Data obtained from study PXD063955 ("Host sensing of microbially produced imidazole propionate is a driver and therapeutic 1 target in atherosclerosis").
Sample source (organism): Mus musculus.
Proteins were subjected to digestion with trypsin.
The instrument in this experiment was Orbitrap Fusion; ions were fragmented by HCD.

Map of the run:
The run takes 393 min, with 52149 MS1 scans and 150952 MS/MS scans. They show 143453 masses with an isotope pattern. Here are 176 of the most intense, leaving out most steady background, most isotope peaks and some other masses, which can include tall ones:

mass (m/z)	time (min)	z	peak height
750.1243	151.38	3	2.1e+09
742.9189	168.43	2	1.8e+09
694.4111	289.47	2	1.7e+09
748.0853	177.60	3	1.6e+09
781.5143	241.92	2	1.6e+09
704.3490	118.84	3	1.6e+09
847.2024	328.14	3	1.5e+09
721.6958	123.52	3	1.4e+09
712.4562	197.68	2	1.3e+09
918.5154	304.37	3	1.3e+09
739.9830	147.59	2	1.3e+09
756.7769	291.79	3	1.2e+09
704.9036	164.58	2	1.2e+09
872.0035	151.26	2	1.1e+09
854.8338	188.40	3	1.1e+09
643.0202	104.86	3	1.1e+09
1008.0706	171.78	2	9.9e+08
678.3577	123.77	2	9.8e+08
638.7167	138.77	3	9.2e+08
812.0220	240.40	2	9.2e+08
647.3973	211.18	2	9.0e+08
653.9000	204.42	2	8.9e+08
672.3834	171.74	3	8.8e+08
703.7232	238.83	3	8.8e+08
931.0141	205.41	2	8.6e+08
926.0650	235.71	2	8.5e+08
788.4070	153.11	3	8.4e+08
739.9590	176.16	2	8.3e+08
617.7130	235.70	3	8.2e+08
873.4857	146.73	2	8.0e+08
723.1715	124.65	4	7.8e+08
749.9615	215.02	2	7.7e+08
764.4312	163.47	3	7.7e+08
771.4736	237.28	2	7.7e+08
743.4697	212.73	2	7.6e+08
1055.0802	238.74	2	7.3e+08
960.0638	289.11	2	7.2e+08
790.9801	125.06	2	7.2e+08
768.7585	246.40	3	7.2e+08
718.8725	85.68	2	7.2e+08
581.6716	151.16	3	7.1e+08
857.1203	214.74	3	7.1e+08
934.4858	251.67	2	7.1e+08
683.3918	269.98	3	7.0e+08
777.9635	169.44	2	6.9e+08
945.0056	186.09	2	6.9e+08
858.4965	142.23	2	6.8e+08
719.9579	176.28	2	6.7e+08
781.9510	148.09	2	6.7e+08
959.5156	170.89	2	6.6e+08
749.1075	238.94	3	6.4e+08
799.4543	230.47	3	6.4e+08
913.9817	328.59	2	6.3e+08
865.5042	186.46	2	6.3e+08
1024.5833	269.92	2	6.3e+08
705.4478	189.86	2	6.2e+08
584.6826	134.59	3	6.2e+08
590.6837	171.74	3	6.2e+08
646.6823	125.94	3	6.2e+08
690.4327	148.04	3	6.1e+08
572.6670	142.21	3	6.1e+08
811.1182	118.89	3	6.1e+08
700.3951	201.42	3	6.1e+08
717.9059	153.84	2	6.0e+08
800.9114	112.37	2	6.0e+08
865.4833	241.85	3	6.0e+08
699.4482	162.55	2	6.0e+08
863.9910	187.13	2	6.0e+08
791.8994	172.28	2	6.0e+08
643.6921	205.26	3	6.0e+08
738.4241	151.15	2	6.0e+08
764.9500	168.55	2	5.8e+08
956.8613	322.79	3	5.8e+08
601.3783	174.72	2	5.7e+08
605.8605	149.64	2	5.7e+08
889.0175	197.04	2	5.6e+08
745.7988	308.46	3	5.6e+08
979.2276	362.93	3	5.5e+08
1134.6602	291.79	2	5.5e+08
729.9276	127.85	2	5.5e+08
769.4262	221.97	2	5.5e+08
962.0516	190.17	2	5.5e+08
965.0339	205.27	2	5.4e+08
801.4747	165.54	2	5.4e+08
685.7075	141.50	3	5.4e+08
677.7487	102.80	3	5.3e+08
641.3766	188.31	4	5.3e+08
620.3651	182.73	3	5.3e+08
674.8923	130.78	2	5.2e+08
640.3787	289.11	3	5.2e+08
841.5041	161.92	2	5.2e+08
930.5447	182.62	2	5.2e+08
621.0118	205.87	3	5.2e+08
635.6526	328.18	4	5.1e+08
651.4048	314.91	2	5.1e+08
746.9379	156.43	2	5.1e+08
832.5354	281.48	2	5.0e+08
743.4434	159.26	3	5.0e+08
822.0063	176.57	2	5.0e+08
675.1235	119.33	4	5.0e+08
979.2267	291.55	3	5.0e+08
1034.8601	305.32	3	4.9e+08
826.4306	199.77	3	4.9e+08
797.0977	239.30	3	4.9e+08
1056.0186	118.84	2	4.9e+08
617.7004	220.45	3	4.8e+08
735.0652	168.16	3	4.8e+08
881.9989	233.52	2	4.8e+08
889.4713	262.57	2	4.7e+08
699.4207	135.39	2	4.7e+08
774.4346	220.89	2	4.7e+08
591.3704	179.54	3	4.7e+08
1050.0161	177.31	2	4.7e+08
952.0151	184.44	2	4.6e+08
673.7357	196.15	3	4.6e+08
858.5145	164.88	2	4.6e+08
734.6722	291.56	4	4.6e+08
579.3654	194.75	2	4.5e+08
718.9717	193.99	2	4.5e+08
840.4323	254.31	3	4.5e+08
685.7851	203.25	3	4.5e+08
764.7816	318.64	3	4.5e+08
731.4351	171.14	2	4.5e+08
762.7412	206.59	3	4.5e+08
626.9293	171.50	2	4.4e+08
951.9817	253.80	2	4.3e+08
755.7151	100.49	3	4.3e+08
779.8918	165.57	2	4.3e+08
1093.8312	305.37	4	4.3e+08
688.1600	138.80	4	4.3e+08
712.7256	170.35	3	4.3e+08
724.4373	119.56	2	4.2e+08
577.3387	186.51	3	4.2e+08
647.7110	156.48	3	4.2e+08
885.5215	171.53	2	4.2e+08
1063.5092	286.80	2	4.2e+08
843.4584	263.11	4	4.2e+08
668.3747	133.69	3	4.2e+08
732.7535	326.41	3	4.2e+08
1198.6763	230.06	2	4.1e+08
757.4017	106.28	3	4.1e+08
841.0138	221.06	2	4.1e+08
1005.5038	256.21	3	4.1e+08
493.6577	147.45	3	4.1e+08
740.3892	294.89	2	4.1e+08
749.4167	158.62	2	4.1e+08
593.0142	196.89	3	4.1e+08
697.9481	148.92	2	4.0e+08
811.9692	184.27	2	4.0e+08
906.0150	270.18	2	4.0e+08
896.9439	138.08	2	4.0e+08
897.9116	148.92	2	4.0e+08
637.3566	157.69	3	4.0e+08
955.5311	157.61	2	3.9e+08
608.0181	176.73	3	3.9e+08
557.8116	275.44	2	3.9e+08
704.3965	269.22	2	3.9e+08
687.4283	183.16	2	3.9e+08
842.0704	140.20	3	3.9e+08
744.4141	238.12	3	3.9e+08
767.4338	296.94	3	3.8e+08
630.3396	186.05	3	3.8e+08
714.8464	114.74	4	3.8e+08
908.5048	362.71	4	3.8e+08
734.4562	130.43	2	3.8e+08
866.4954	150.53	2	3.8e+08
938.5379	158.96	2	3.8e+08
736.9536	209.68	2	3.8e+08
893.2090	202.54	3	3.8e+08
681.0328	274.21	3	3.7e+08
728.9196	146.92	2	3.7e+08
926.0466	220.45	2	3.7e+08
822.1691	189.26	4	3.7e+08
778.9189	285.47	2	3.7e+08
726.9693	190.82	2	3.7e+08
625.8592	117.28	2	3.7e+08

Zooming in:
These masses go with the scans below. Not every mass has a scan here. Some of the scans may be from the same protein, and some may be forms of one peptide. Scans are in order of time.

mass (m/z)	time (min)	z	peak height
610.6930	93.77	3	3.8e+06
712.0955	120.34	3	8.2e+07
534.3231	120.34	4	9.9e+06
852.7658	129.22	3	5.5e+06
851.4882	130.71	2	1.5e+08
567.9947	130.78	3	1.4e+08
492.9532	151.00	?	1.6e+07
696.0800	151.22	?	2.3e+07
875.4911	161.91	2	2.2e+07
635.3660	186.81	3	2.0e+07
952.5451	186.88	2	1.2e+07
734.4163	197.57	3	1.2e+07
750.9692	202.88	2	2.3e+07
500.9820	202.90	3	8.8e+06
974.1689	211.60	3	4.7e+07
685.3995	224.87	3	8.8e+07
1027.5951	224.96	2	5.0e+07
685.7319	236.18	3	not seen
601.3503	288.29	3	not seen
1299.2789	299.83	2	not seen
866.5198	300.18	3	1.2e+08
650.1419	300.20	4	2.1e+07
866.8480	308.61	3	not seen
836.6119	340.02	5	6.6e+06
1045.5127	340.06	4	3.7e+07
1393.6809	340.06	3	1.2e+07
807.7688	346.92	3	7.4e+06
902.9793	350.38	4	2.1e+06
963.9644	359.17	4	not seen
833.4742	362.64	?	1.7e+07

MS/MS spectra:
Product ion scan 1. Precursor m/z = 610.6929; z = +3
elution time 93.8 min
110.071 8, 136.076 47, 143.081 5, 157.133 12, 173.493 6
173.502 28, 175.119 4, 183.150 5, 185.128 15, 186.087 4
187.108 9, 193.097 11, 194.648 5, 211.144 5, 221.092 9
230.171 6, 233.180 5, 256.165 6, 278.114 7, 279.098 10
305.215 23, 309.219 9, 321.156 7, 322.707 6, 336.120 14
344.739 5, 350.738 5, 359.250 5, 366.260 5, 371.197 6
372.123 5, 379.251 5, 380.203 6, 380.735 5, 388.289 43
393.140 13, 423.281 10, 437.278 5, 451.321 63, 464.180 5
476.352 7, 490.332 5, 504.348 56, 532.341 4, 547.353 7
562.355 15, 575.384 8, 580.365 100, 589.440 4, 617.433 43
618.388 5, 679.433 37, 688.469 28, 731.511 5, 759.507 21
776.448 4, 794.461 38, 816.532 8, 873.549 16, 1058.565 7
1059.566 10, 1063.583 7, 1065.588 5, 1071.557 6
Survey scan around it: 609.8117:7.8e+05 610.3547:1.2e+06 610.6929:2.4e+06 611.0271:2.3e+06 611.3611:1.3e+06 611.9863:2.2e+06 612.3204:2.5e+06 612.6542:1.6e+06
Plausible peptides:
1) K[+304.2071]ALAAGGYDVEK[+304.2071] - near certain
Protein: Histone H1.5 (H1-5, P43276)
Peak annotations: imm(Y) = 136.08, internal-AA = 143.08, internal-AL-CO = 157.13, internal-AL = 185.13, internal-AGG = 186.09, internal-GY-CO = 193.10, internal-GY = 221.09, internal-ALA = 256.17, internal-GGY = 278.11, internal-YD = 279.10, intact tag = 305.22, b3++ = 309.22, internal-GYD = 336.12, b4++ = 344.74, internal-GGYD = 393.14, b7++ = 437.28, y1 = 451.32, a2 = 476.35, b2 = 504.35, y2-H2O = 562.36, y2 = 580.37, a3 = 589.44, b3 = 617.43, y3 = 679.43, b4 = 688.47, a5 = 731.51, b5 = 759.51, y4-H2O = 776.45, y4 = 794.46, b6 = 816.53, b7 = 873.55

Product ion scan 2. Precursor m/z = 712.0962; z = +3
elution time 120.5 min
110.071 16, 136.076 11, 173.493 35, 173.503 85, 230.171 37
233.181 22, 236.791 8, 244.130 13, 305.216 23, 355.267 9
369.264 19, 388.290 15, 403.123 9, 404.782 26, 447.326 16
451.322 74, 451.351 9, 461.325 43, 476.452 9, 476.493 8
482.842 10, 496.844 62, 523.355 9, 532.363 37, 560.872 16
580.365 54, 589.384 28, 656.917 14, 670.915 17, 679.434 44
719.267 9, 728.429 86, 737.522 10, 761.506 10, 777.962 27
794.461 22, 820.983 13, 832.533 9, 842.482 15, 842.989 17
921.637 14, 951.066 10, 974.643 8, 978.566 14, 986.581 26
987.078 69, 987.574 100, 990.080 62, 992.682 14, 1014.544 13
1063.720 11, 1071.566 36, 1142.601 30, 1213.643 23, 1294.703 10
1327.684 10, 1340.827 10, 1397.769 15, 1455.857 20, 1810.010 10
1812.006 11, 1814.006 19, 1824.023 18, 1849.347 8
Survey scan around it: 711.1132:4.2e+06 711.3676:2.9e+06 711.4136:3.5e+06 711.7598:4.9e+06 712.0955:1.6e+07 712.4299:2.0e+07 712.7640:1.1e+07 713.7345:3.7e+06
Relative to scan 1, this peptide measures about 304.21 Da heavier. Shared peaks include that scan's y1, y2, y3 and y4. Moved by the same mass, divided by the ion's charge: that scan's b3 to 921.64, b3++ to 461.33, b4 to 992.68, b4++ to 496.84, b5 to 1063.72.
Plausible peptides:
1) [+304.2071]-K[+304.2071]ALAAGGYDVEK[+304.2071] - near certain
Protein: Histone H1.5 (H1-5, P43276)
Peak annotations: imm(Y) = 136.08, intact tag = 305.22, b1++ = 369.26, b2++ = 404.78, y1 = 451.32, b3++ = 461.33, b4++ = 496.84, b5-H2O++ = 523.36, b5++ = 532.36, b6++ = 560.87, y2 = 580.37, b7++ = 589.38, b8++ = 670.92, y3 = 679.43, b9++ = 728.43, b1 = 737.52, b10++ = 777.96, y4 = 794.46, b11++ = 842.48, b11++ isotope = 842.99, b3 = 921.64, b4 = 992.68, y6 = 1014.54, b5 = 1063.72, y7 = 1071.57, y8 = 1142.60, y9 = 1213.64, b8 = 1340.83, y11 = 1397.77, b9 = 1455.86

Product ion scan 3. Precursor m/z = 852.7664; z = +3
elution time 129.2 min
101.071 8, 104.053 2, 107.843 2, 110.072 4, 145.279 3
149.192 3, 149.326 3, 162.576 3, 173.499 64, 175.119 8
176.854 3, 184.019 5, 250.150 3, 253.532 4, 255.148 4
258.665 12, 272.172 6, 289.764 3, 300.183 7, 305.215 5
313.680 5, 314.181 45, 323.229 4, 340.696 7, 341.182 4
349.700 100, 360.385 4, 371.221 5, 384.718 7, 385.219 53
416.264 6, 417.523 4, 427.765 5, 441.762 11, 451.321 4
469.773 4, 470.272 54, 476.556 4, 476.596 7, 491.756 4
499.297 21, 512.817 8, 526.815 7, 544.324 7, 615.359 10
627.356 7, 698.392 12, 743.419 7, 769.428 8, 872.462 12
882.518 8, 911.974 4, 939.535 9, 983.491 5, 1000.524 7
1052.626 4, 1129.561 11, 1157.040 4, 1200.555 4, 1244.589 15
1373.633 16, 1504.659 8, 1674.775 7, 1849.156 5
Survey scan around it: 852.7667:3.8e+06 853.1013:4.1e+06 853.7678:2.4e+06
Plausible peptides:
1) [+304.2071]-GHQAALGLMEDEQEQAQQLR - near certain
Protein: Secernin-2 (Scrn2, Q8VCA8)
Peak annotations: imm(Q) = 101.07, imm(M) = 104.05, imm(H) = 110.07, y1 = 175.12, b2++ = 250.15, intact tag = 305.22, b3++ = 314.18, b4-H2O++ = 340.70, b4++ = 349.70, b5++ = 385.22, y3 = 416.26, b6++ = 441.76, b7++ = 470.27, y8-H2O++ = 491.76, b2 = 499.30, b8++ = 526.82, y4 = 544.32, y5 = 615.36, b3 = 627.36, b4 = 698.39, y6 = 743.42, b5 = 769.43, y7 = 872.46, b6 = 882.52, b7 = 939.54, y8-NH3 = 983.49, y8 = 1000.52, b8 = 1052.63, y9 = 1129.56, y10 = 1244.59, y11 = 1373.63, y14 = 1674.78

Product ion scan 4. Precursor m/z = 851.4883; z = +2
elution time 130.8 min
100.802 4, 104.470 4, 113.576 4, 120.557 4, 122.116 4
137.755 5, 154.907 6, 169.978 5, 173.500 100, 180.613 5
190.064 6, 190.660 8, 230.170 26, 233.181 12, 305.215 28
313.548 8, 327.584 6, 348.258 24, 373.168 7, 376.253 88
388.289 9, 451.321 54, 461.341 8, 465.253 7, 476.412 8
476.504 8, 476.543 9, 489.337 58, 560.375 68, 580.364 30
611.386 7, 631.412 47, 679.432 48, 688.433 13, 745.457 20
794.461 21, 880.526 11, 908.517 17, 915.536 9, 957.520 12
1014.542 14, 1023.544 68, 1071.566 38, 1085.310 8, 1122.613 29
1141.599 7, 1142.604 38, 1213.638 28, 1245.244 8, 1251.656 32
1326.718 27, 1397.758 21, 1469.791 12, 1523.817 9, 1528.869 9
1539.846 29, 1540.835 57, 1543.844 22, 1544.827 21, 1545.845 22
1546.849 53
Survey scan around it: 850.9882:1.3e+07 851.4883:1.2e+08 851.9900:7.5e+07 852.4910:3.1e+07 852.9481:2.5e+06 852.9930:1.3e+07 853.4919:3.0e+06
Relative to scan 1, the neutral mass is about 128.09 Da lighter. Shared peaks include scan 1's y1, y2, y3 and y4. Moved by the same mass: scan 1's b2 to 376.25 (b1 here), b3 to 489.34 (b2 here), b4 to 560.38 (b3 here), b5 to 631.41 (b4 here), b6 to 688.43 (b5 here).
Plausible peptides:
1) [+304.2071]-ALAAGGYDVEK[+304.2071] - near certain
Protein: Histone H1.5 (H1-5, P43276)
Peak annotations: intact tag = 305.22, a1 = 348.26, b1 = 376.25, y1 = 451.32, a2 = 461.34, b2 = 489.34, b3 = 560.38, y2 = 580.36, b4 = 631.41, y3 = 679.43, b5 = 688.43, b6 = 745.46, y4 = 794.46, a7 = 880.53, b7 = 908.52, y5 = 957.52, y6 = 1014.54, b8 = 1023.54, y7 = 1071.57, b9 = 1122.61, y8 = 1142.60, y9 = 1213.64, b10 = 1251.66, y10 = 1326.72

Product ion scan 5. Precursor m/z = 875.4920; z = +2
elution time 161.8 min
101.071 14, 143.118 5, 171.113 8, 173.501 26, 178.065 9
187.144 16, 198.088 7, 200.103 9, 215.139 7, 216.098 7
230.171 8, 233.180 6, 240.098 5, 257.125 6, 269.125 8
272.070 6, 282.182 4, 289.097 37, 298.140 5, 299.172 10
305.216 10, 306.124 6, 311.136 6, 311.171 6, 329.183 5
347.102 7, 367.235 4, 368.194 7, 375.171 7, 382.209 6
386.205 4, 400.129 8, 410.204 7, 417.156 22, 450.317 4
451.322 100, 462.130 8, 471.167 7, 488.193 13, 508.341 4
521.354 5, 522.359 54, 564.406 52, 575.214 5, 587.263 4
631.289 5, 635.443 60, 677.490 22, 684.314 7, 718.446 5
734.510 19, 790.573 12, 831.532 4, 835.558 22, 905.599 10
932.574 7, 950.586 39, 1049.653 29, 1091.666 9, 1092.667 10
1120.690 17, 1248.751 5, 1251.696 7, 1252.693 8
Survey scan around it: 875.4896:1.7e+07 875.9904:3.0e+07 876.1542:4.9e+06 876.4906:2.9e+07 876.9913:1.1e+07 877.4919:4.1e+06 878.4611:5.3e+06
Plausible peptides:
1) VAQSLC[+57.0215]GEDLIIK[+304.2071] - near certain
Protein: TAR DNA-binding protein 43 (Tardbp, Q921F2)
Peak annotations: imm(Q) = 101.07, a2 = 143.12, b2 = 171.11, b3 = 299.17, intact tag = 305.22, internal-QSL-H2O = 311.17, internal-QSL = 329.18, internal-C[+57.0215]GE = 347.10, b4-H2O = 368.19, b4 = 386.21, y1 = 451.32, internal-C[+57.0215]GED = 462.13, y2 = 564.41, y3 = 677.49, y4 = 790.57, y5 = 905.60, y7 = 1091.67, y7 isotope = 1092.67, y8 = 1251.70, y8 isotope = 1252.69

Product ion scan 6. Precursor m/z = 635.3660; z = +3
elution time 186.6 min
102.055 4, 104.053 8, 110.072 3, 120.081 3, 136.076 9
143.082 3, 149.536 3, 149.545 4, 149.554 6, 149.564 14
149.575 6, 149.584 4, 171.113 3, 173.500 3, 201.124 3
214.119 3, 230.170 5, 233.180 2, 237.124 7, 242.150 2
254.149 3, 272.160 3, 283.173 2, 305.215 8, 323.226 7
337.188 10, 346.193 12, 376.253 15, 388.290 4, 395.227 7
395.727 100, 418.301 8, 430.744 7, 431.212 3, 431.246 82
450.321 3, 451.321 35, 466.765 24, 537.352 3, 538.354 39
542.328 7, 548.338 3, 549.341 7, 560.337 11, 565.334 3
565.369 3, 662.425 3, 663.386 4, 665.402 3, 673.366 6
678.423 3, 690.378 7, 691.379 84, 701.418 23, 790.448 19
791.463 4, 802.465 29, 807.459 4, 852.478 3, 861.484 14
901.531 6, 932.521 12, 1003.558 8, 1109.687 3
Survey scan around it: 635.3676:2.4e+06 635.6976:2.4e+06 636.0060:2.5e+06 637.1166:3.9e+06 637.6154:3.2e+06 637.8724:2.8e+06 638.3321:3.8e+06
Plausible peptides:
1) [+304.2071]-APSMVAAAVTYSK[+304.2071] - near certain
Protein: ATP synthase F(0) complex subunit g, mitochondrial (Atp5mg, Q9CPQ8)
Peak annotations: imm(M) = 104.05, imm(Y) = 136.08, internal-AA = 143.08, internal-VA = 171.11, internal-VT = 201.12, internal-AAA = 214.12, internal-VAA = 242.15, internal-AVT-H2O = 254.15, internal-AVT = 272.16, intact tag = 305.22, b1 = 376.25, y1 = 451.32, y2 = 538.35, b3-H2O = 542.33, b3 = 560.34, a4 = 663.39, b4-H2O = 673.37, b4 = 691.38, y3 = 701.42, b5 = 790.45, y4 = 802.47, b6 = 861.48, y5 = 901.53, b7 = 932.52, b8 = 1003.56

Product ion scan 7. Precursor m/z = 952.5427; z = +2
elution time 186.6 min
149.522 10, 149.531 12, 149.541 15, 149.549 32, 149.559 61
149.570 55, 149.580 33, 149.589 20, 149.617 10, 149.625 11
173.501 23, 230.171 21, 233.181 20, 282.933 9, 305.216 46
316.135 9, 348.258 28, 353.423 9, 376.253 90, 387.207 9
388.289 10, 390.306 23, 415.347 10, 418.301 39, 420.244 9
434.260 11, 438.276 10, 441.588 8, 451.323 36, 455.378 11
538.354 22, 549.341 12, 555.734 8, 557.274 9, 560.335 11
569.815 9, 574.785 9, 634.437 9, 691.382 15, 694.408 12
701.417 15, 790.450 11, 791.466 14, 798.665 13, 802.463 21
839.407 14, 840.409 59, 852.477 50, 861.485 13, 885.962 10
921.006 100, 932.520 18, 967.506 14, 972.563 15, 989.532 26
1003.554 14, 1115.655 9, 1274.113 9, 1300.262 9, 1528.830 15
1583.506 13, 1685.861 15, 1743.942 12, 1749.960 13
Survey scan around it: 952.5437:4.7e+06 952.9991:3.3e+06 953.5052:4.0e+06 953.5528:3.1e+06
Same neutral mass as scan 6, at another charge and at about the same time. The peaks in common include that scan's b5, b6, b7, b8, y1, y2, y3 and y4.
Plausible peptides:
1) [+304.2071]-APSMVAAAVTYSK[+304.2071] - near certain
Protein: ATP synthase F(0) complex subunit g, mitochondrial (Atp5mg, Q9CPQ8)
Peak annotations: intact tag = 305.22, internal-PSM = 316.14, a1 = 348.26, b1 = 376.25, y1 = 451.32, y2 = 538.35, internal-PSMVAA = 557.27, b3 = 560.34, b4 = 691.38, y3 = 701.42, b5 = 790.45, y4 = 802.46, b6 = 861.49, b7 = 932.52, y6 = 972.56, b8 = 1003.55, y12 = 1528.83

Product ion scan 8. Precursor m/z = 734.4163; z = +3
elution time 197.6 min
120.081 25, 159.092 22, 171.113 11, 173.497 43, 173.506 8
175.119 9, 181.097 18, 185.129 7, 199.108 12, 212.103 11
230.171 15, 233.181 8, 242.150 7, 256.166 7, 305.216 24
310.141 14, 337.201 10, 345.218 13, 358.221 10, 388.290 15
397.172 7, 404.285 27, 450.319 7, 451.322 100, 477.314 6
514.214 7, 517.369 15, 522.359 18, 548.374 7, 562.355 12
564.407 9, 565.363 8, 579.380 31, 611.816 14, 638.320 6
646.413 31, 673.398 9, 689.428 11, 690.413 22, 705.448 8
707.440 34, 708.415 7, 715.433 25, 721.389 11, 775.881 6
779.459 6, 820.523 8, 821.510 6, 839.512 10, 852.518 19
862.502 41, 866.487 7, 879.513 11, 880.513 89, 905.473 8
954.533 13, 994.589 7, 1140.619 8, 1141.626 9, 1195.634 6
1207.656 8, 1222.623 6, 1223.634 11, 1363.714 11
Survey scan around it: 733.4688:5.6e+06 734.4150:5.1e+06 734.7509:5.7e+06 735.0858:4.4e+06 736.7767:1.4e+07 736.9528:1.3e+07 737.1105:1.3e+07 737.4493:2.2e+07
Plausible peptides:
1) [+304.2071]-VLESFPTESSIQQK[+304.2071] - near certain
Protein: Protein zyg-11 homolog B (Zyg11b, Q3UFS0)
Peak annotations: imm(F) = 120.08, internal-PT-CO = 171.11, internal-PT-H2O = 181.10, internal-PT = 199.11, internal-IQ = 242.15, intact tag = 305.22, b1 = 404.29, y1 = 451.32, b2 = 517.37, y2-NH3 = 562.36, y2 = 579.38, b3 = 646.41, y3-H2O = 689.43, y3-NH3 = 690.41, y3 = 707.44, b4-H2O = 715.43, y4 = 820.52, a5 = 852.52, b5-H2O = 862.50, b5 = 880.51, y6 = 994.59, b8 = 1207.66, b10-H2O = 1363.71

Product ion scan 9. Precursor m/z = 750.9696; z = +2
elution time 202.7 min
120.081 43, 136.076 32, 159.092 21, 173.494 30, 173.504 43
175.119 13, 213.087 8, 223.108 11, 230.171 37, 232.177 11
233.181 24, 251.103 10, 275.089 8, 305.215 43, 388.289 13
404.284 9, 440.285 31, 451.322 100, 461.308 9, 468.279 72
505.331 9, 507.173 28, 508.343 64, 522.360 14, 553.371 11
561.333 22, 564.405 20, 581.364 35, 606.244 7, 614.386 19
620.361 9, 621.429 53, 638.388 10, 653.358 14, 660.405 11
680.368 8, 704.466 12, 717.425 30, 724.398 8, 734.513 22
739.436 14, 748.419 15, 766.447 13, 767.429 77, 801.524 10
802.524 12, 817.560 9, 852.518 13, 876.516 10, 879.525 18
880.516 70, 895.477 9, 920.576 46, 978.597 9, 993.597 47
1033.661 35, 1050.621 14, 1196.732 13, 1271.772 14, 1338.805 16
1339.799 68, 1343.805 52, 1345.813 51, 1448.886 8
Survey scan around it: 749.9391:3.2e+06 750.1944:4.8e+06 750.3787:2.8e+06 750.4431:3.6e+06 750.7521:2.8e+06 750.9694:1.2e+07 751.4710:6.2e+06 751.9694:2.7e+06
Plausible peptides:
1) [+304.2071]-YIGEIIGK[+304.2071] - near certain
Protein: ATP synthase F(0) complex subunit g, mitochondrial (Atp5mg, Q9CPQ8)
Peak annotations: imm(Y) = 136.08, intact tag = 305.22, a1 = 440.29, y1 = 451.32, b1 = 468.28, y2 = 508.34, a2 = 553.37, b2 = 581.36, y3 = 621.43, b3 = 638.39, y4 = 734.51, a4 = 739.44, b4 = 767.43, a5 = 852.52, b5 = 880.52, y6 = 920.58, b6 = 993.60, y7 = 1033.66, b7 = 1050.62

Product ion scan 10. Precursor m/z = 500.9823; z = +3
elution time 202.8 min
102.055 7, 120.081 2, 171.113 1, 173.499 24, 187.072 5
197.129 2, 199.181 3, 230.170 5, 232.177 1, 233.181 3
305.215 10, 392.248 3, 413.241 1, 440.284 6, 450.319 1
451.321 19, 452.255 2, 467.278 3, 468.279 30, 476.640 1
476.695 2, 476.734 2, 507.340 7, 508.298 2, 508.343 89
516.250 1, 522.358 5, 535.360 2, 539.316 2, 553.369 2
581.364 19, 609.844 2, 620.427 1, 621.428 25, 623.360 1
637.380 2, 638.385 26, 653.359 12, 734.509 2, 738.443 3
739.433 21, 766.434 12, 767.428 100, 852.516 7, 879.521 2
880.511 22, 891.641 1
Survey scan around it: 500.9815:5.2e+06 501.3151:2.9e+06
The same neutral mass as scan 9, at another charge and at about the same time. Shared peaks include scan 9's b2, b3, b4, b5, y1, y2, y3 and y4.
Plausible peptides:
1) [+304.2071]-YIGEIIGK[+304.2071] - near certain
Protein: ATP synthase F(0) complex subunit g, mitochondrial (Atp5mg, Q9CPQ8)
Peak annotations: imm(E) = 102.06, internal-IG = 171.11, internal-GE = 187.07, intact tag = 305.22, internal-IGEI = 413.24, a1 = 440.28, y1 = 451.32, b1 = 468.28, y2 = 508.34, a2 = 553.37, b2 = 581.36, y3 = 621.43, b3 = 638.39, y4 = 734.51, a4 = 739.43, b4 = 767.43, a5 = 852.52, b5 = 880.51

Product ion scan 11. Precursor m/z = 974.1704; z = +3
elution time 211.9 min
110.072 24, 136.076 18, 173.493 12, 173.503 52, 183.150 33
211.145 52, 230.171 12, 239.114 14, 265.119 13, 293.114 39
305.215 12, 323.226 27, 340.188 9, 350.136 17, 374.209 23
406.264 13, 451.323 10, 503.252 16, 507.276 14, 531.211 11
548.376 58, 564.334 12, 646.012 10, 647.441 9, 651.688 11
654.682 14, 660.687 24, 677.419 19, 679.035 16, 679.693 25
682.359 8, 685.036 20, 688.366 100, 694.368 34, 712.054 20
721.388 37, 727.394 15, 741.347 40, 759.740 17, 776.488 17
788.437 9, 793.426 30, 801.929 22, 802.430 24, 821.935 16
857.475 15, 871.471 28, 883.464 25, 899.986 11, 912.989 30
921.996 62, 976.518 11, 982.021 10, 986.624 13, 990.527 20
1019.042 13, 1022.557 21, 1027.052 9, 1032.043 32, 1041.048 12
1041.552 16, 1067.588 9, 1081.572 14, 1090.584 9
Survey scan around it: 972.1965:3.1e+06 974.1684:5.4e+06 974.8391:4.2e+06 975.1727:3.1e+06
Plausible peptides: unassigned

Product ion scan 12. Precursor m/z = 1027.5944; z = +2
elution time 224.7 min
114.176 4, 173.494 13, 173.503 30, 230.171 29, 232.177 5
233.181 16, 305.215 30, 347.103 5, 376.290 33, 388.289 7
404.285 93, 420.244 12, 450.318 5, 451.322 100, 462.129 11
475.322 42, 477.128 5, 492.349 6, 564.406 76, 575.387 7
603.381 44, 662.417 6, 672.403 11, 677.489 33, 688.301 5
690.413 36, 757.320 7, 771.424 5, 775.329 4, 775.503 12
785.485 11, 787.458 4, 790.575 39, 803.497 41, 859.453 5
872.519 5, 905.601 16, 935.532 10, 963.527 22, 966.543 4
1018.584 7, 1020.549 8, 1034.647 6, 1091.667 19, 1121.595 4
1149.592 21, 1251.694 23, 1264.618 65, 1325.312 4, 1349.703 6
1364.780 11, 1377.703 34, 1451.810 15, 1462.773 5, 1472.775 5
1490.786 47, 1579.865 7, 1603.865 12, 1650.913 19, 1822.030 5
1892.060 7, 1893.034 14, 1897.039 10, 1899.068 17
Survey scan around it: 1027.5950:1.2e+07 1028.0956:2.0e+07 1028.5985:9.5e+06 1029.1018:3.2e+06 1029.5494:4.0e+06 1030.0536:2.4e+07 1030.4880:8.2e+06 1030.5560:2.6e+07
Compared with scan 5, this peptide measures about 304.20 Da heavier. Recurring here: that scan's y1, y2, y3, y4, y5, y7 and y8. Shifted by that mass: that scan's b2 to 475.32, b3 to 603.38, b4 to 690.41.
Plausible peptides:
1) [+304.2071]-VAQSLC[+57.0215]GEDLIIK[+304.2071] - near certain
Protein: TAR DNA-binding protein 43 (Tardbp, Q921F2)
Peak annotations: intact tag = 305.22, internal-C[+57.0215]GE = 347.10, a1 = 376.29, b1 = 404.29, y1 = 451.32, internal-C[+57.0215]GED = 462.13, b2 = 475.32, y2 = 564.41, a3 = 575.39, b3 = 603.38, a4 = 662.42, b4-H2O = 672.40, y3 = 677.49, b4 = 690.41, a5 = 775.50, b5-H2O = 785.49, y4 = 790.58, b5 = 803.50, y5 = 905.60, a6 = 935.53, b6 = 963.53, precursor-H2O++ = 1018.58, b7 = 1020.55, y6 = 1034.65, y7 = 1091.67, a8 = 1121.60, b8 = 1149.59, y8 = 1251.69, b9 = 1264.62, a10 = 1349.70, y9 = 1364.78, b10 = 1377.70, y10 = 1451.81, b11-H2O = 1472.78, b11 = 1490.79, y11 = 1579.87, b12 = 1603.87, y12 = 1650.91

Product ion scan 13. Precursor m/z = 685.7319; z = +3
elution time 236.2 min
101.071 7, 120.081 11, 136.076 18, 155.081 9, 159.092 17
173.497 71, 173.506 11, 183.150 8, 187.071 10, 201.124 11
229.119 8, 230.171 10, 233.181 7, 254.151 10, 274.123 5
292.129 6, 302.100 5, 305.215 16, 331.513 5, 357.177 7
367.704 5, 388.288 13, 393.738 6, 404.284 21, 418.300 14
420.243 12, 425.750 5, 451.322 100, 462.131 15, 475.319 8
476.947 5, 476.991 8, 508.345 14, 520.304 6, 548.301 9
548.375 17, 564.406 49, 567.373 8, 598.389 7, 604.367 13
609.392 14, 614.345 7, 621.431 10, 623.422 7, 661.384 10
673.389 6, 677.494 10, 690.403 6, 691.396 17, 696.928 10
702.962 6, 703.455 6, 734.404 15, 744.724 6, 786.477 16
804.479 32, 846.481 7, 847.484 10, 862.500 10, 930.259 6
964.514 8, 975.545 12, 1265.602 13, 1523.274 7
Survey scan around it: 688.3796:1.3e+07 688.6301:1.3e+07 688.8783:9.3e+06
Compared with scan 12, this peptide measures about 1.00 Da heavier. Shared peaks include that scan's b1, b2, y1, y2 and y3. Shifted by that mass: scan 12's b3 to 604.37, b5 to 804.48, b6 to 964.51, b9 to 1265.60.
Plausible peptides:
1) [+304.2071]-VAQ[+0.9840]SLC[+57.0215]GEDLIIK[+304.2071] - very likely
Protein: TAR DNA-binding protein 43 (Tardbp, Q921F2)
Peak annotations: internal-GED = 302.10, intact tag = 305.22, b1 = 404.28, y1 = 451.32, internal-C[+57.0215]GED = 462.13, b2 = 475.32, y2 = 564.41, b3 = 604.37, b4-H2O = 673.39, y3 = 677.49, b4 = 691.40, b5-H2O = 786.48, b5 = 804.48, b6 = 964.51, b9 = 1265.60

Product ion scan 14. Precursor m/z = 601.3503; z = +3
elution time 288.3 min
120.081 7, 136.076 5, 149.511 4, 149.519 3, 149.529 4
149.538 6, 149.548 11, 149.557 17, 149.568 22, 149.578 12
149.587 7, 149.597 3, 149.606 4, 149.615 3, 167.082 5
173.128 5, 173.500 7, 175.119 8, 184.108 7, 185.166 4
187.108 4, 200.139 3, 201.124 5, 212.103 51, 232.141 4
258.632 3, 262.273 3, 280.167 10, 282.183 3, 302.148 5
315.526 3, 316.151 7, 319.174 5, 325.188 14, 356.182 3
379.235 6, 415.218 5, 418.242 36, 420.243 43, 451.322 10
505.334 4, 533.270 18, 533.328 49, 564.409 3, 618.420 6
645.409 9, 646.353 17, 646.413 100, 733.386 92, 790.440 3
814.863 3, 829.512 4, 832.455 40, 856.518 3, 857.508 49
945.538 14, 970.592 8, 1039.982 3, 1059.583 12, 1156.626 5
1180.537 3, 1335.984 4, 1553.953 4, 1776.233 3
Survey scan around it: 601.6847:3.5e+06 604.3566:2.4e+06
Plausible peptides:
1) [+304.2071]-DILPNLVSLDVSGR - near certain
Protein: Protein zyg-11 homolog B (Zyg11b, Q3UFS0)
Peak annotations: internal-SL-CO = 173.13, y1 = 175.12, internal-PN-CO = 184.11, internal-VS = 187.11, internal-SL = 201.12, internal-PN = 212.10, y2 = 232.14, y3-NH3 = 302.15, internal-SLD = 316.15, y3 = 319.17, internal-LPN = 325.19, internal-VSLD = 415.22, y4 = 418.24, b1 = 420.24, a2 = 505.33, y5 = 533.27, b2 = 533.33, a3 = 618.42, y6 = 646.35, b3 = 646.41, y7 = 733.39, a5 = 829.51, y8 = 832.46, b5 = 857.51, y9 = 945.54, b6 = 970.59, y10 = 1059.58, y11 = 1156.63

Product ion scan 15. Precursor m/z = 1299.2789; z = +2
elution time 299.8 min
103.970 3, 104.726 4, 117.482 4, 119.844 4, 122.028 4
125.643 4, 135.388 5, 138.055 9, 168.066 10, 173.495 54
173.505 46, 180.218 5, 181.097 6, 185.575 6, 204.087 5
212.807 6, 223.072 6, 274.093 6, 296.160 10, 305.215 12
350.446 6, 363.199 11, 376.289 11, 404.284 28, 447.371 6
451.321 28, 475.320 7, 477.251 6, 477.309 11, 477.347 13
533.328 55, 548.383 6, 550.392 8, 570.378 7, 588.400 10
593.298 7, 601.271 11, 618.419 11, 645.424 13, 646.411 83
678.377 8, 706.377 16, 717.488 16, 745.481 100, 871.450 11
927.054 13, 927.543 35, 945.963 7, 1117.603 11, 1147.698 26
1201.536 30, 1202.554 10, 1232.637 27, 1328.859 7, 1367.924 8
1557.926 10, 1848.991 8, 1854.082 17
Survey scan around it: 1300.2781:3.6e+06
Plausible peptides:
1) [+304.2071]-VELVPPTPAEIPTAIQSVK[+304.2071] - very likely
Protein: ATP synthase F(0) complex subunit g, mitochondrial (Atp5mg, Q9CPQ8)
Peak annotations: internal-PPT = 296.16, intact tag = 305.22, a1 = 376.29, b1 = 404.28, y1 = 451.32, b2 = 533.33, y2 = 550.39, internal-PPTPAE = 593.30, a3 = 618.42, b3 = 646.41, a4 = 717.49, b4 = 745.48, y8 = 1147.70, y12 = 1557.93

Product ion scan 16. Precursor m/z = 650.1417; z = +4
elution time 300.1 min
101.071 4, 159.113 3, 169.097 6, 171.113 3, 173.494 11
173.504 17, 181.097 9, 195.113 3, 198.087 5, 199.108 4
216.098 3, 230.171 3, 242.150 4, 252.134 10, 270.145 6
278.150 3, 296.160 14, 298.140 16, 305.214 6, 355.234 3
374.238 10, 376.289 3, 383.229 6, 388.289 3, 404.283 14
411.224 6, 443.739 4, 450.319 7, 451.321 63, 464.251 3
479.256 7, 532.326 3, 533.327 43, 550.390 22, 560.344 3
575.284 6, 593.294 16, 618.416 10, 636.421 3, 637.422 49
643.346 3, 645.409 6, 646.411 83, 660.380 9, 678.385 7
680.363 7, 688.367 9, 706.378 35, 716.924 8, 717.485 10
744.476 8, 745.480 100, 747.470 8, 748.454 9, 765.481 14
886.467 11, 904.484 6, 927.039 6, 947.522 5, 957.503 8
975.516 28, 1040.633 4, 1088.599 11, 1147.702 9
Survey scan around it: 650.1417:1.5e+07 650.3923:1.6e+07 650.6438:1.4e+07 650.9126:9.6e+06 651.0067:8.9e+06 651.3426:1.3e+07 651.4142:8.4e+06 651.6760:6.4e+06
The same neutral mass as scan 15, at another charge and at about the same time. The peaks in common include scan 15's b1, b2, b3, b4, y1, y2 and y8.
Plausible peptides:
1) [+304.2071]-VELVPPTPAEIPTAIQSVK[+304.2071] - near certain
Protein: ATP synthase F(0) complex subunit g, mitochondrial (Atp5mg, Q9CPQ8)
Peak annotations: imm(Q) = 101.07, internal-PA = 169.10, internal-PT-CO = 171.11, internal-PT-H2O = 181.10, internal-PP = 195.11, internal-QS-H2O = 198.09, internal-PT = 199.11, internal-QS = 216.10, internal-IQ = 242.15, internal-TPA-H2O = 252.13, internal-TPA = 270.15, internal-PPT-H2O = 278.15, internal-PPT = 296.16, internal-PAE = 298.14, intact tag = 305.21, y4-H2O++ = 374.24, a1 = 376.29, internal-IPTA = 383.23, b1 = 404.28, internal-PAEI = 411.22, y1 = 451.32, internal-PPTPA = 464.25, b2 = 533.33, y2 = 550.39, internal-PPTPAE = 593.29, a3 = 618.42, y3 = 637.42, b3 = 646.41, a4 = 717.49, b4 = 745.48, y4-H2O = 747.47, y4-NH3 = 748.45, y4 = 765.48, y15++ = 927.04, b7 = 1040.63, y8 = 1147.70

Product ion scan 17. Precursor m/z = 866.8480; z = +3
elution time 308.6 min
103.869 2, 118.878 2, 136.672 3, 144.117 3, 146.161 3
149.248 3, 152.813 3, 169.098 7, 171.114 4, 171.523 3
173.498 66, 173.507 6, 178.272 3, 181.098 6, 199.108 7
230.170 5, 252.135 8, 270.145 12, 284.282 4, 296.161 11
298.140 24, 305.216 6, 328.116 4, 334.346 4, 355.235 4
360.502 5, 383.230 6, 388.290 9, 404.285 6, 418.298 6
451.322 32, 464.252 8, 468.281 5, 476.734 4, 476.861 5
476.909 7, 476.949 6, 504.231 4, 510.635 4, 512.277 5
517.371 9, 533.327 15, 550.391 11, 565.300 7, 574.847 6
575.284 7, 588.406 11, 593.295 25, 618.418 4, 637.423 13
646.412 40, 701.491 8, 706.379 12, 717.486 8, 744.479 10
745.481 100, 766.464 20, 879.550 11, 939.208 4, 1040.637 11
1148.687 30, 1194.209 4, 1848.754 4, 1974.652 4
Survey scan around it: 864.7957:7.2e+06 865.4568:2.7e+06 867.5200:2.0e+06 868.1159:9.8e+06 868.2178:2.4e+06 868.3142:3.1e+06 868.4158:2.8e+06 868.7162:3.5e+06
Compared with scan 15, this peptide measures about 0.98 Da heavier. The peaks in common include scan 15's b1, b2, b3, b4, y1 and y2. Shifted by that mass: that scan's y8 to 1148.69.
Plausible peptides:
1) [+304.2071]-VELVPPTPAEIPTAIQ[+0.9840]SVK[+304.2071] - near certain
Protein: ATP synthase F(0) complex subunit g, mitochondrial (Atp5mg, Q9CPQ8)
Peak annotations: internal-PA = 169.10, internal-PT-CO = 171.11, internal-PT-H2O = 181.10, internal-PT = 199.11, internal-TPA-H2O = 252.14, internal-TPA = 270.15, internal-PPT = 296.16, internal-PAE = 298.14, intact tag = 305.22, internal-IPTA = 383.23, b1 = 404.29, y1 = 451.32, internal-PPTPA = 464.25, internal-PTAIQ[+0.9840] = 512.28, b2 = 533.33, y2 = 550.39, y8++ = 574.85, internal-PPTPAE = 593.30, a3 = 618.42, y3 = 637.42, b3 = 646.41, a4 = 717.49, b4 = 745.48, y4 = 766.46, y5 = 879.55, b7 = 1040.64, y8 = 1148.69

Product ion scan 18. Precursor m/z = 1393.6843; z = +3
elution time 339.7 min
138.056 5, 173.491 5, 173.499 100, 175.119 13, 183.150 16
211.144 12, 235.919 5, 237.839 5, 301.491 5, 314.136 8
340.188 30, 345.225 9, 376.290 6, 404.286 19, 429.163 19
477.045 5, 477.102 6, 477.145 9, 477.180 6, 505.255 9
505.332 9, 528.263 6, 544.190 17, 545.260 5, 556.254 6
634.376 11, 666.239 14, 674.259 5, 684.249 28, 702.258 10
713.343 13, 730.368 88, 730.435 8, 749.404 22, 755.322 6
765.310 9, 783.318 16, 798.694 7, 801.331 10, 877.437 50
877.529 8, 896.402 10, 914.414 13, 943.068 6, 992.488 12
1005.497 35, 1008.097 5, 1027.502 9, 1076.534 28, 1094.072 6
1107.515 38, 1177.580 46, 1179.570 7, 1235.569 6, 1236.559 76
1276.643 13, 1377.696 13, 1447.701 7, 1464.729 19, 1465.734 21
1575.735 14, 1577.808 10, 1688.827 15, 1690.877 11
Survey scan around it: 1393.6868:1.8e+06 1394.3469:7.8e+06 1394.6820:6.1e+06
Plausible peptides:
1) [+304.2071]-VTEDENDEPIEIPSEDDGTVLLSTVTAQFPGAC[+57.0215]GLR - near certain
Protein: TAR DNA-binding protein 43 (Tardbp, Q921F2)
Peak annotations: y1 = 175.12, internal-PI-CO = 183.15, internal-PI = 211.14, internal-PSE = 314.14, internal-EPI = 340.19, y3 = 345.23, a1 = 376.29, b1 = 404.29, internal-PSED = 429.16, y4 = 505.26, b2 = 505.33, internal-PSEDD = 544.19, internal-PGAC[+57.0215]GL = 556.25, b3 = 634.38, y7-NH3 = 713.34, y7 = 730.37, b4 = 749.40, y8 = 877.44, b6 = 992.49, y9 = 1005.50, y10 = 1076.53, b7 = 1107.52, y11 = 1177.58, b8 = 1236.56, y12 = 1276.64, y13 = 1377.70, y14-NH3 = 1447.70, y14 = 1464.73, y14 isotope = 1465.73, b11 = 1575.74, y15 = 1577.81, b12 = 1688.83

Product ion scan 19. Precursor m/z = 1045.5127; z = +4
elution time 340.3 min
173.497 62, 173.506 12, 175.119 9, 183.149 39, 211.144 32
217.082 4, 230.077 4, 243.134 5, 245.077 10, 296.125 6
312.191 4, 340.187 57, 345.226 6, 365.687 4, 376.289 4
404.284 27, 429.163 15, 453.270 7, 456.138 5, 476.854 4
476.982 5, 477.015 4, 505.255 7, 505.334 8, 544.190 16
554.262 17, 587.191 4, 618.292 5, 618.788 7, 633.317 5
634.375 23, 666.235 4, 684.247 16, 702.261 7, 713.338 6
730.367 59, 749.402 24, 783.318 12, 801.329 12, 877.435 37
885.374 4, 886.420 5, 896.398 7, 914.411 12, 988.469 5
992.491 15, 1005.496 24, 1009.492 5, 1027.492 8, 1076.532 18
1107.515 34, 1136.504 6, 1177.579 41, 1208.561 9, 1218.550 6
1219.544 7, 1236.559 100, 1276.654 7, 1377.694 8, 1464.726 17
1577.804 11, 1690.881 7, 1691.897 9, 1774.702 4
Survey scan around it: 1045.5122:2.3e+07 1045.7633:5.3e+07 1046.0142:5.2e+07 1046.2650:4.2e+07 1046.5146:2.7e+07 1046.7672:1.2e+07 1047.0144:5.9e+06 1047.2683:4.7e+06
The same neutral mass as scan 18, at another charge. The peaks in common include scan 18's y8, y9, y10, y11, y12, y13, y14 and y15.
Plausible peptides:
1) [+304.2071]-VTEDENDEPIEIPSEDDGTVLLSTVTAQFPGAC[+57.0215]GLR - near certain
Protein: TAR DNA-binding protein 43 (Tardbp, Q921F2)
Peak annotations: y1 = 175.12, internal-PI-CO = 183.15, internal-PI = 211.14, internal-SE = 217.08, internal-ND = 230.08, internal-IE = 243.13, internal-ED = 245.08, internal-EPI = 340.19, y3 = 345.23, y7++ = 365.69, a1 = 376.29, b1 = 404.28, internal-PSED = 429.16, internal-PIEI = 453.27, y4 = 505.26, b2 = 505.33, internal-PSEDD = 544.19, y6 = 633.32, b3 = 634.38, y7-NH3 = 713.34, y7 = 730.37, b4 = 749.40, y8 = 877.44, y9-NH3 = 988.47, b6 = 992.49, y9 = 1005.50, y10 = 1076.53, b7 = 1107.52, y11 = 1177.58, a8 = 1208.56, b8-H2O = 1218.55, b8-H2O isotope = 1219.54, b8 = 1236.56, y12 = 1276.65, y13 = 1377.69, y14 = 1464.73, y15 = 1577.80

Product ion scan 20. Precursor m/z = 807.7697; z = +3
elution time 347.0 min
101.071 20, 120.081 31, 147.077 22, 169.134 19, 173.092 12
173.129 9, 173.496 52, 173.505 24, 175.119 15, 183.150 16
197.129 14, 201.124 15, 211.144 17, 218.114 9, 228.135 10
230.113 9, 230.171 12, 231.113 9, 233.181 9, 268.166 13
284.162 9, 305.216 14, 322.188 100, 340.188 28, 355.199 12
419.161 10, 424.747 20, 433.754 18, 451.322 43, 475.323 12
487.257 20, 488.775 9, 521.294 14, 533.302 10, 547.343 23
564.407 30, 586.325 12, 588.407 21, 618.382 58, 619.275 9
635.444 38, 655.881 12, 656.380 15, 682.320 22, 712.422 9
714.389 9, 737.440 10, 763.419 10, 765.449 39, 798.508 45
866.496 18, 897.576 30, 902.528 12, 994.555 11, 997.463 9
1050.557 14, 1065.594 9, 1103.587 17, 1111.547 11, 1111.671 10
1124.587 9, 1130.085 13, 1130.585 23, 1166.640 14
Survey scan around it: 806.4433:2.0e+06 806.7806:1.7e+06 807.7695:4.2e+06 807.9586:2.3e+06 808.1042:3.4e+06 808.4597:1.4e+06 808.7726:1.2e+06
Plausible peptides:
1) [+304.2071]-LEAFTQATPVPLEFVQQAQ - near certain
Protein: Protein PRRC1 (Prrc1, Q3UPH1)
Peak annotations: imm(Q) = 101.07, imm(F) = 120.08, y1 = 147.08, y2 = 218.11, intact tag = 305.22, b2 = 547.34, b3 = 618.38, b4 = 765.45, b5 = 866.50, b6 = 994.56, b7 = 1065.59, b8 = 1166.64

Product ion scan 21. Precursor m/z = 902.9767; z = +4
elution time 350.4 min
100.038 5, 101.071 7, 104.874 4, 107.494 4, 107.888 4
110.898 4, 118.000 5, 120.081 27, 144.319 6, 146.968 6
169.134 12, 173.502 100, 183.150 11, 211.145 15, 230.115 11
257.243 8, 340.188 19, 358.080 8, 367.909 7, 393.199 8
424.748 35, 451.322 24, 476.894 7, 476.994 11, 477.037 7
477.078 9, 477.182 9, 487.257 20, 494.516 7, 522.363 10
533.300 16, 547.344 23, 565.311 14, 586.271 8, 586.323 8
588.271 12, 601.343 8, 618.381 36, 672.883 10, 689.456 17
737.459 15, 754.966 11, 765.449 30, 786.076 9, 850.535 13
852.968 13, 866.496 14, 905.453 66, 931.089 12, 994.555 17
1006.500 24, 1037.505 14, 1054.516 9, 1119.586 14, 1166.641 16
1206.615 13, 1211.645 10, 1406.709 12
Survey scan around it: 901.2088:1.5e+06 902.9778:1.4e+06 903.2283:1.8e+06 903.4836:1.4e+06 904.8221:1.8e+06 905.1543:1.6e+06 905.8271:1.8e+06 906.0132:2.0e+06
Relative to scan 20, this peptide measures about 1187.59 Da heavier. The peaks in common include that scan's b2, b3, b4, b5, b6 and b8.
Plausible peptides:
1) [+304.2071]-LEAFTQATPVPLEFVQQAQSLTPQDYNLR - very likely
Protein: Protein PRRC1 (Prrc1, Q3UPH1)
Peak annotations: imm(Q) = 101.07, imm(F) = 120.08, internal-PLE = 340.19, internal-PLEF = 487.26, b2 = 547.34, y4 = 565.31, internal-PLEFV = 586.32, b3 = 618.38, a4 = 737.46, b4 = 765.45, b5 = 866.50, y7 = 905.45, b6 = 994.56, y8 = 1006.50, y9 = 1119.59, b8 = 1166.64, y10 = 1206.62

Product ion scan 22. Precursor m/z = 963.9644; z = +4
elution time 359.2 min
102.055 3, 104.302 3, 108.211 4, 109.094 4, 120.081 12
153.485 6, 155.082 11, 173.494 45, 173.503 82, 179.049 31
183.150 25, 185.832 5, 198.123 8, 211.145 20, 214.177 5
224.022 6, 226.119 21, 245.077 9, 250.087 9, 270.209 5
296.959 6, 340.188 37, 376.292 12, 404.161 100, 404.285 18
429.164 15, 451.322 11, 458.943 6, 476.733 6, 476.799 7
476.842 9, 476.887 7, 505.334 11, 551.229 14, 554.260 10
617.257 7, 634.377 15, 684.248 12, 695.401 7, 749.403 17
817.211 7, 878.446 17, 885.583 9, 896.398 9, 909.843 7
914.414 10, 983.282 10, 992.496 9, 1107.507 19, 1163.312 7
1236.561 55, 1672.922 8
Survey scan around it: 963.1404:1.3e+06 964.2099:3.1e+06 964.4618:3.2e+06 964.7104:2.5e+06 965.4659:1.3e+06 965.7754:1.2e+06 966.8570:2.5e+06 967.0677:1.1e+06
Compared with scan 19, this peptide measures about 326.19 Da lighter. Recurring here: scan 19's b1, b2, b3, b4, b6, b7 and b8. Shifted by that mass: that scan's y8 to 551.23 (y5 here).
Plausible peptides:
1) [+304.2071]-VTEDENDEPIEIPSEDDGTVLLSTVTAQFPGAC[+57.0215] - very likely
Protein: TAR DNA-binding protein 43 (Tardbp, Q921F2)
Peak annotations: imm(E) = 102.06, imm(F) = 120.08, internal-PG = 155.08, y1 = 179.05, internal-PI-CO = 183.15, internal-PI = 211.15, internal-PGA = 226.12, internal-ED = 245.08, y2 = 250.09, internal-EPI = 340.19, a1 = 376.29, y4 = 404.16, b1 = 404.29, internal-PSED = 429.16, b2 = 505.33, y5 = 551.23, b3 = 634.38, b4 = 749.40, b5 = 878.45, b6 = 992.50, b7 = 1107.51, b8 = 1236.56

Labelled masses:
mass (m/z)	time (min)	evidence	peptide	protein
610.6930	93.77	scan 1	K[+304.2071]ALAAGGYDVEK[+304.2071]	H1-5
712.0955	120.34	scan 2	[+304.2071]-K[+304.2071]ALAAGGYDVEK[+304.2071]	H1-5
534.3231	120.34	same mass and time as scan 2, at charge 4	[+304.2071]-K[+304.2071]ALAAGGYDVEK[+304.2071]	H1-5
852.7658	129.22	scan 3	[+304.2071]-GHQAALGLMEDEQEQAQQLR	Scrn2
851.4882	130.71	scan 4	[+304.2071]-ALAAGGYDVEK[+304.2071]	H1-5
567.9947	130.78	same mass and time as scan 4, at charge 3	[+304.2071]-ALAAGGYDVEK[+304.2071]	H1-5
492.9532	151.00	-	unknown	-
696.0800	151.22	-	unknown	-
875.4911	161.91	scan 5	VAQSLC[+57.0215]GEDLIIK[+304.2071]	Tardbp
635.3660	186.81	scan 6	[+304.2071]-APSMVAAAVTYSK[+304.2071]	Atp5mg
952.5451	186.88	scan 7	[+304.2071]-APSMVAAAVTYSK[+304.2071]	Atp5mg
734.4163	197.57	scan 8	[+304.2071]-VLESFPTESSIQQK[+304.2071]	Zyg11b
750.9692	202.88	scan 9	[+304.2071]-YIGEIIGK[+304.2071]	Atp5mg
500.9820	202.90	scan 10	[+304.2071]-YIGEIIGK[+304.2071]	Atp5mg
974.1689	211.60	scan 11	unknown	-
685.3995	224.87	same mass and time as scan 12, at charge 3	[+304.2071]-VAQSLC[+57.0215]GEDLIIK[+304.2071]	Tardbp
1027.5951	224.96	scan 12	[+304.2071]-VAQSLC[+57.0215]GEDLIIK[+304.2071]	Tardbp
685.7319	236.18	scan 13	[+304.2071]-VAQ[+0.9840]SLC[+57.0215]GEDLIIK[+304.2071]	Tardbp
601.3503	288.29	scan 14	[+304.2071]-DILPNLVSLDVSGR	Zyg11b
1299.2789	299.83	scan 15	[+304.2071]-VELVPPTPAEIPTAIQSVK[+304.2071]	Atp5mg
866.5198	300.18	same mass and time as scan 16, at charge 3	[+304.2071]-VELVPPTPAEIPTAIQSVK[+304.2071]	Atp5mg
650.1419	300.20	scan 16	[+304.2071]-VELVPPTPAEIPTAIQSVK[+304.2071]	Atp5mg
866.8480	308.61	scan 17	[+304.2071]-VELVPPTPAEIPTAIQ[+0.9840]SVK[+304.2071]	Atp5mg
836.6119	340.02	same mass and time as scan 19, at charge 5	[+304.2071]-VTEDENDEPIEIPSEDDGTVLLSTVTAQFPGAC[+57.0215]GLR	Tardbp
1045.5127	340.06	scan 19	[+304.2071]-VTEDENDEPIEIPSEDDGTVLLSTVTAQFPGAC[+57.0215]GLR	Tardbp
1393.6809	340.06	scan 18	[+304.2071]-VTEDENDEPIEIPSEDDGTVLLSTVTAQFPGAC[+57.0215]GLR	Tardbp
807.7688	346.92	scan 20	[+304.2071]-LEAFTQATPVPLEFVQQAQ	Prrc1
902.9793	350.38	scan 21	[+304.2071]-LEAFTQATPVPLEFVQQAQSLTPQDYNLR	Prrc1
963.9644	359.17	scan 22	[+304.2071]-VTEDENDEPIEIPSEDDGTVLLSTVTAQFPGAC[+57.0215]	Tardbp
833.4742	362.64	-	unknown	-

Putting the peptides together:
- Scans 1, 2 and 4: 2 peptides of Histone H1.5 (H1-5, P43276). These scans cover residues 64-75 of its 223 residues.
- Scans 5, 12, 13, 18, 19 and 22: 3 peptides of TAR DNA-binding protein 43 (Tardbp, Q921F2). These scans cover residues 7-42 and 239-251 of its 414 residues.
- Scans 6, 7, 9, 10, 15, 16 and 17: 3 peptides of ATP synthase F(0) complex subunit g, mitochondrial (Atp5mg, Q9CPQ8). These scans cover residues 12-24, 36-54 and 88-95 of its 103 residues.
- Scans 8 and 14: 2 peptides of Protein zyg-11 homolog B (Zyg11b, Q3UFS0). These scans cover residues 263-276 and 547-560 of its 744 residues.
- Scans 20 and 21: 2 peptides of Protein PRRC1 (Prrc1, Q3UPH1). These scans cover residues 358-386 of its 443 residues.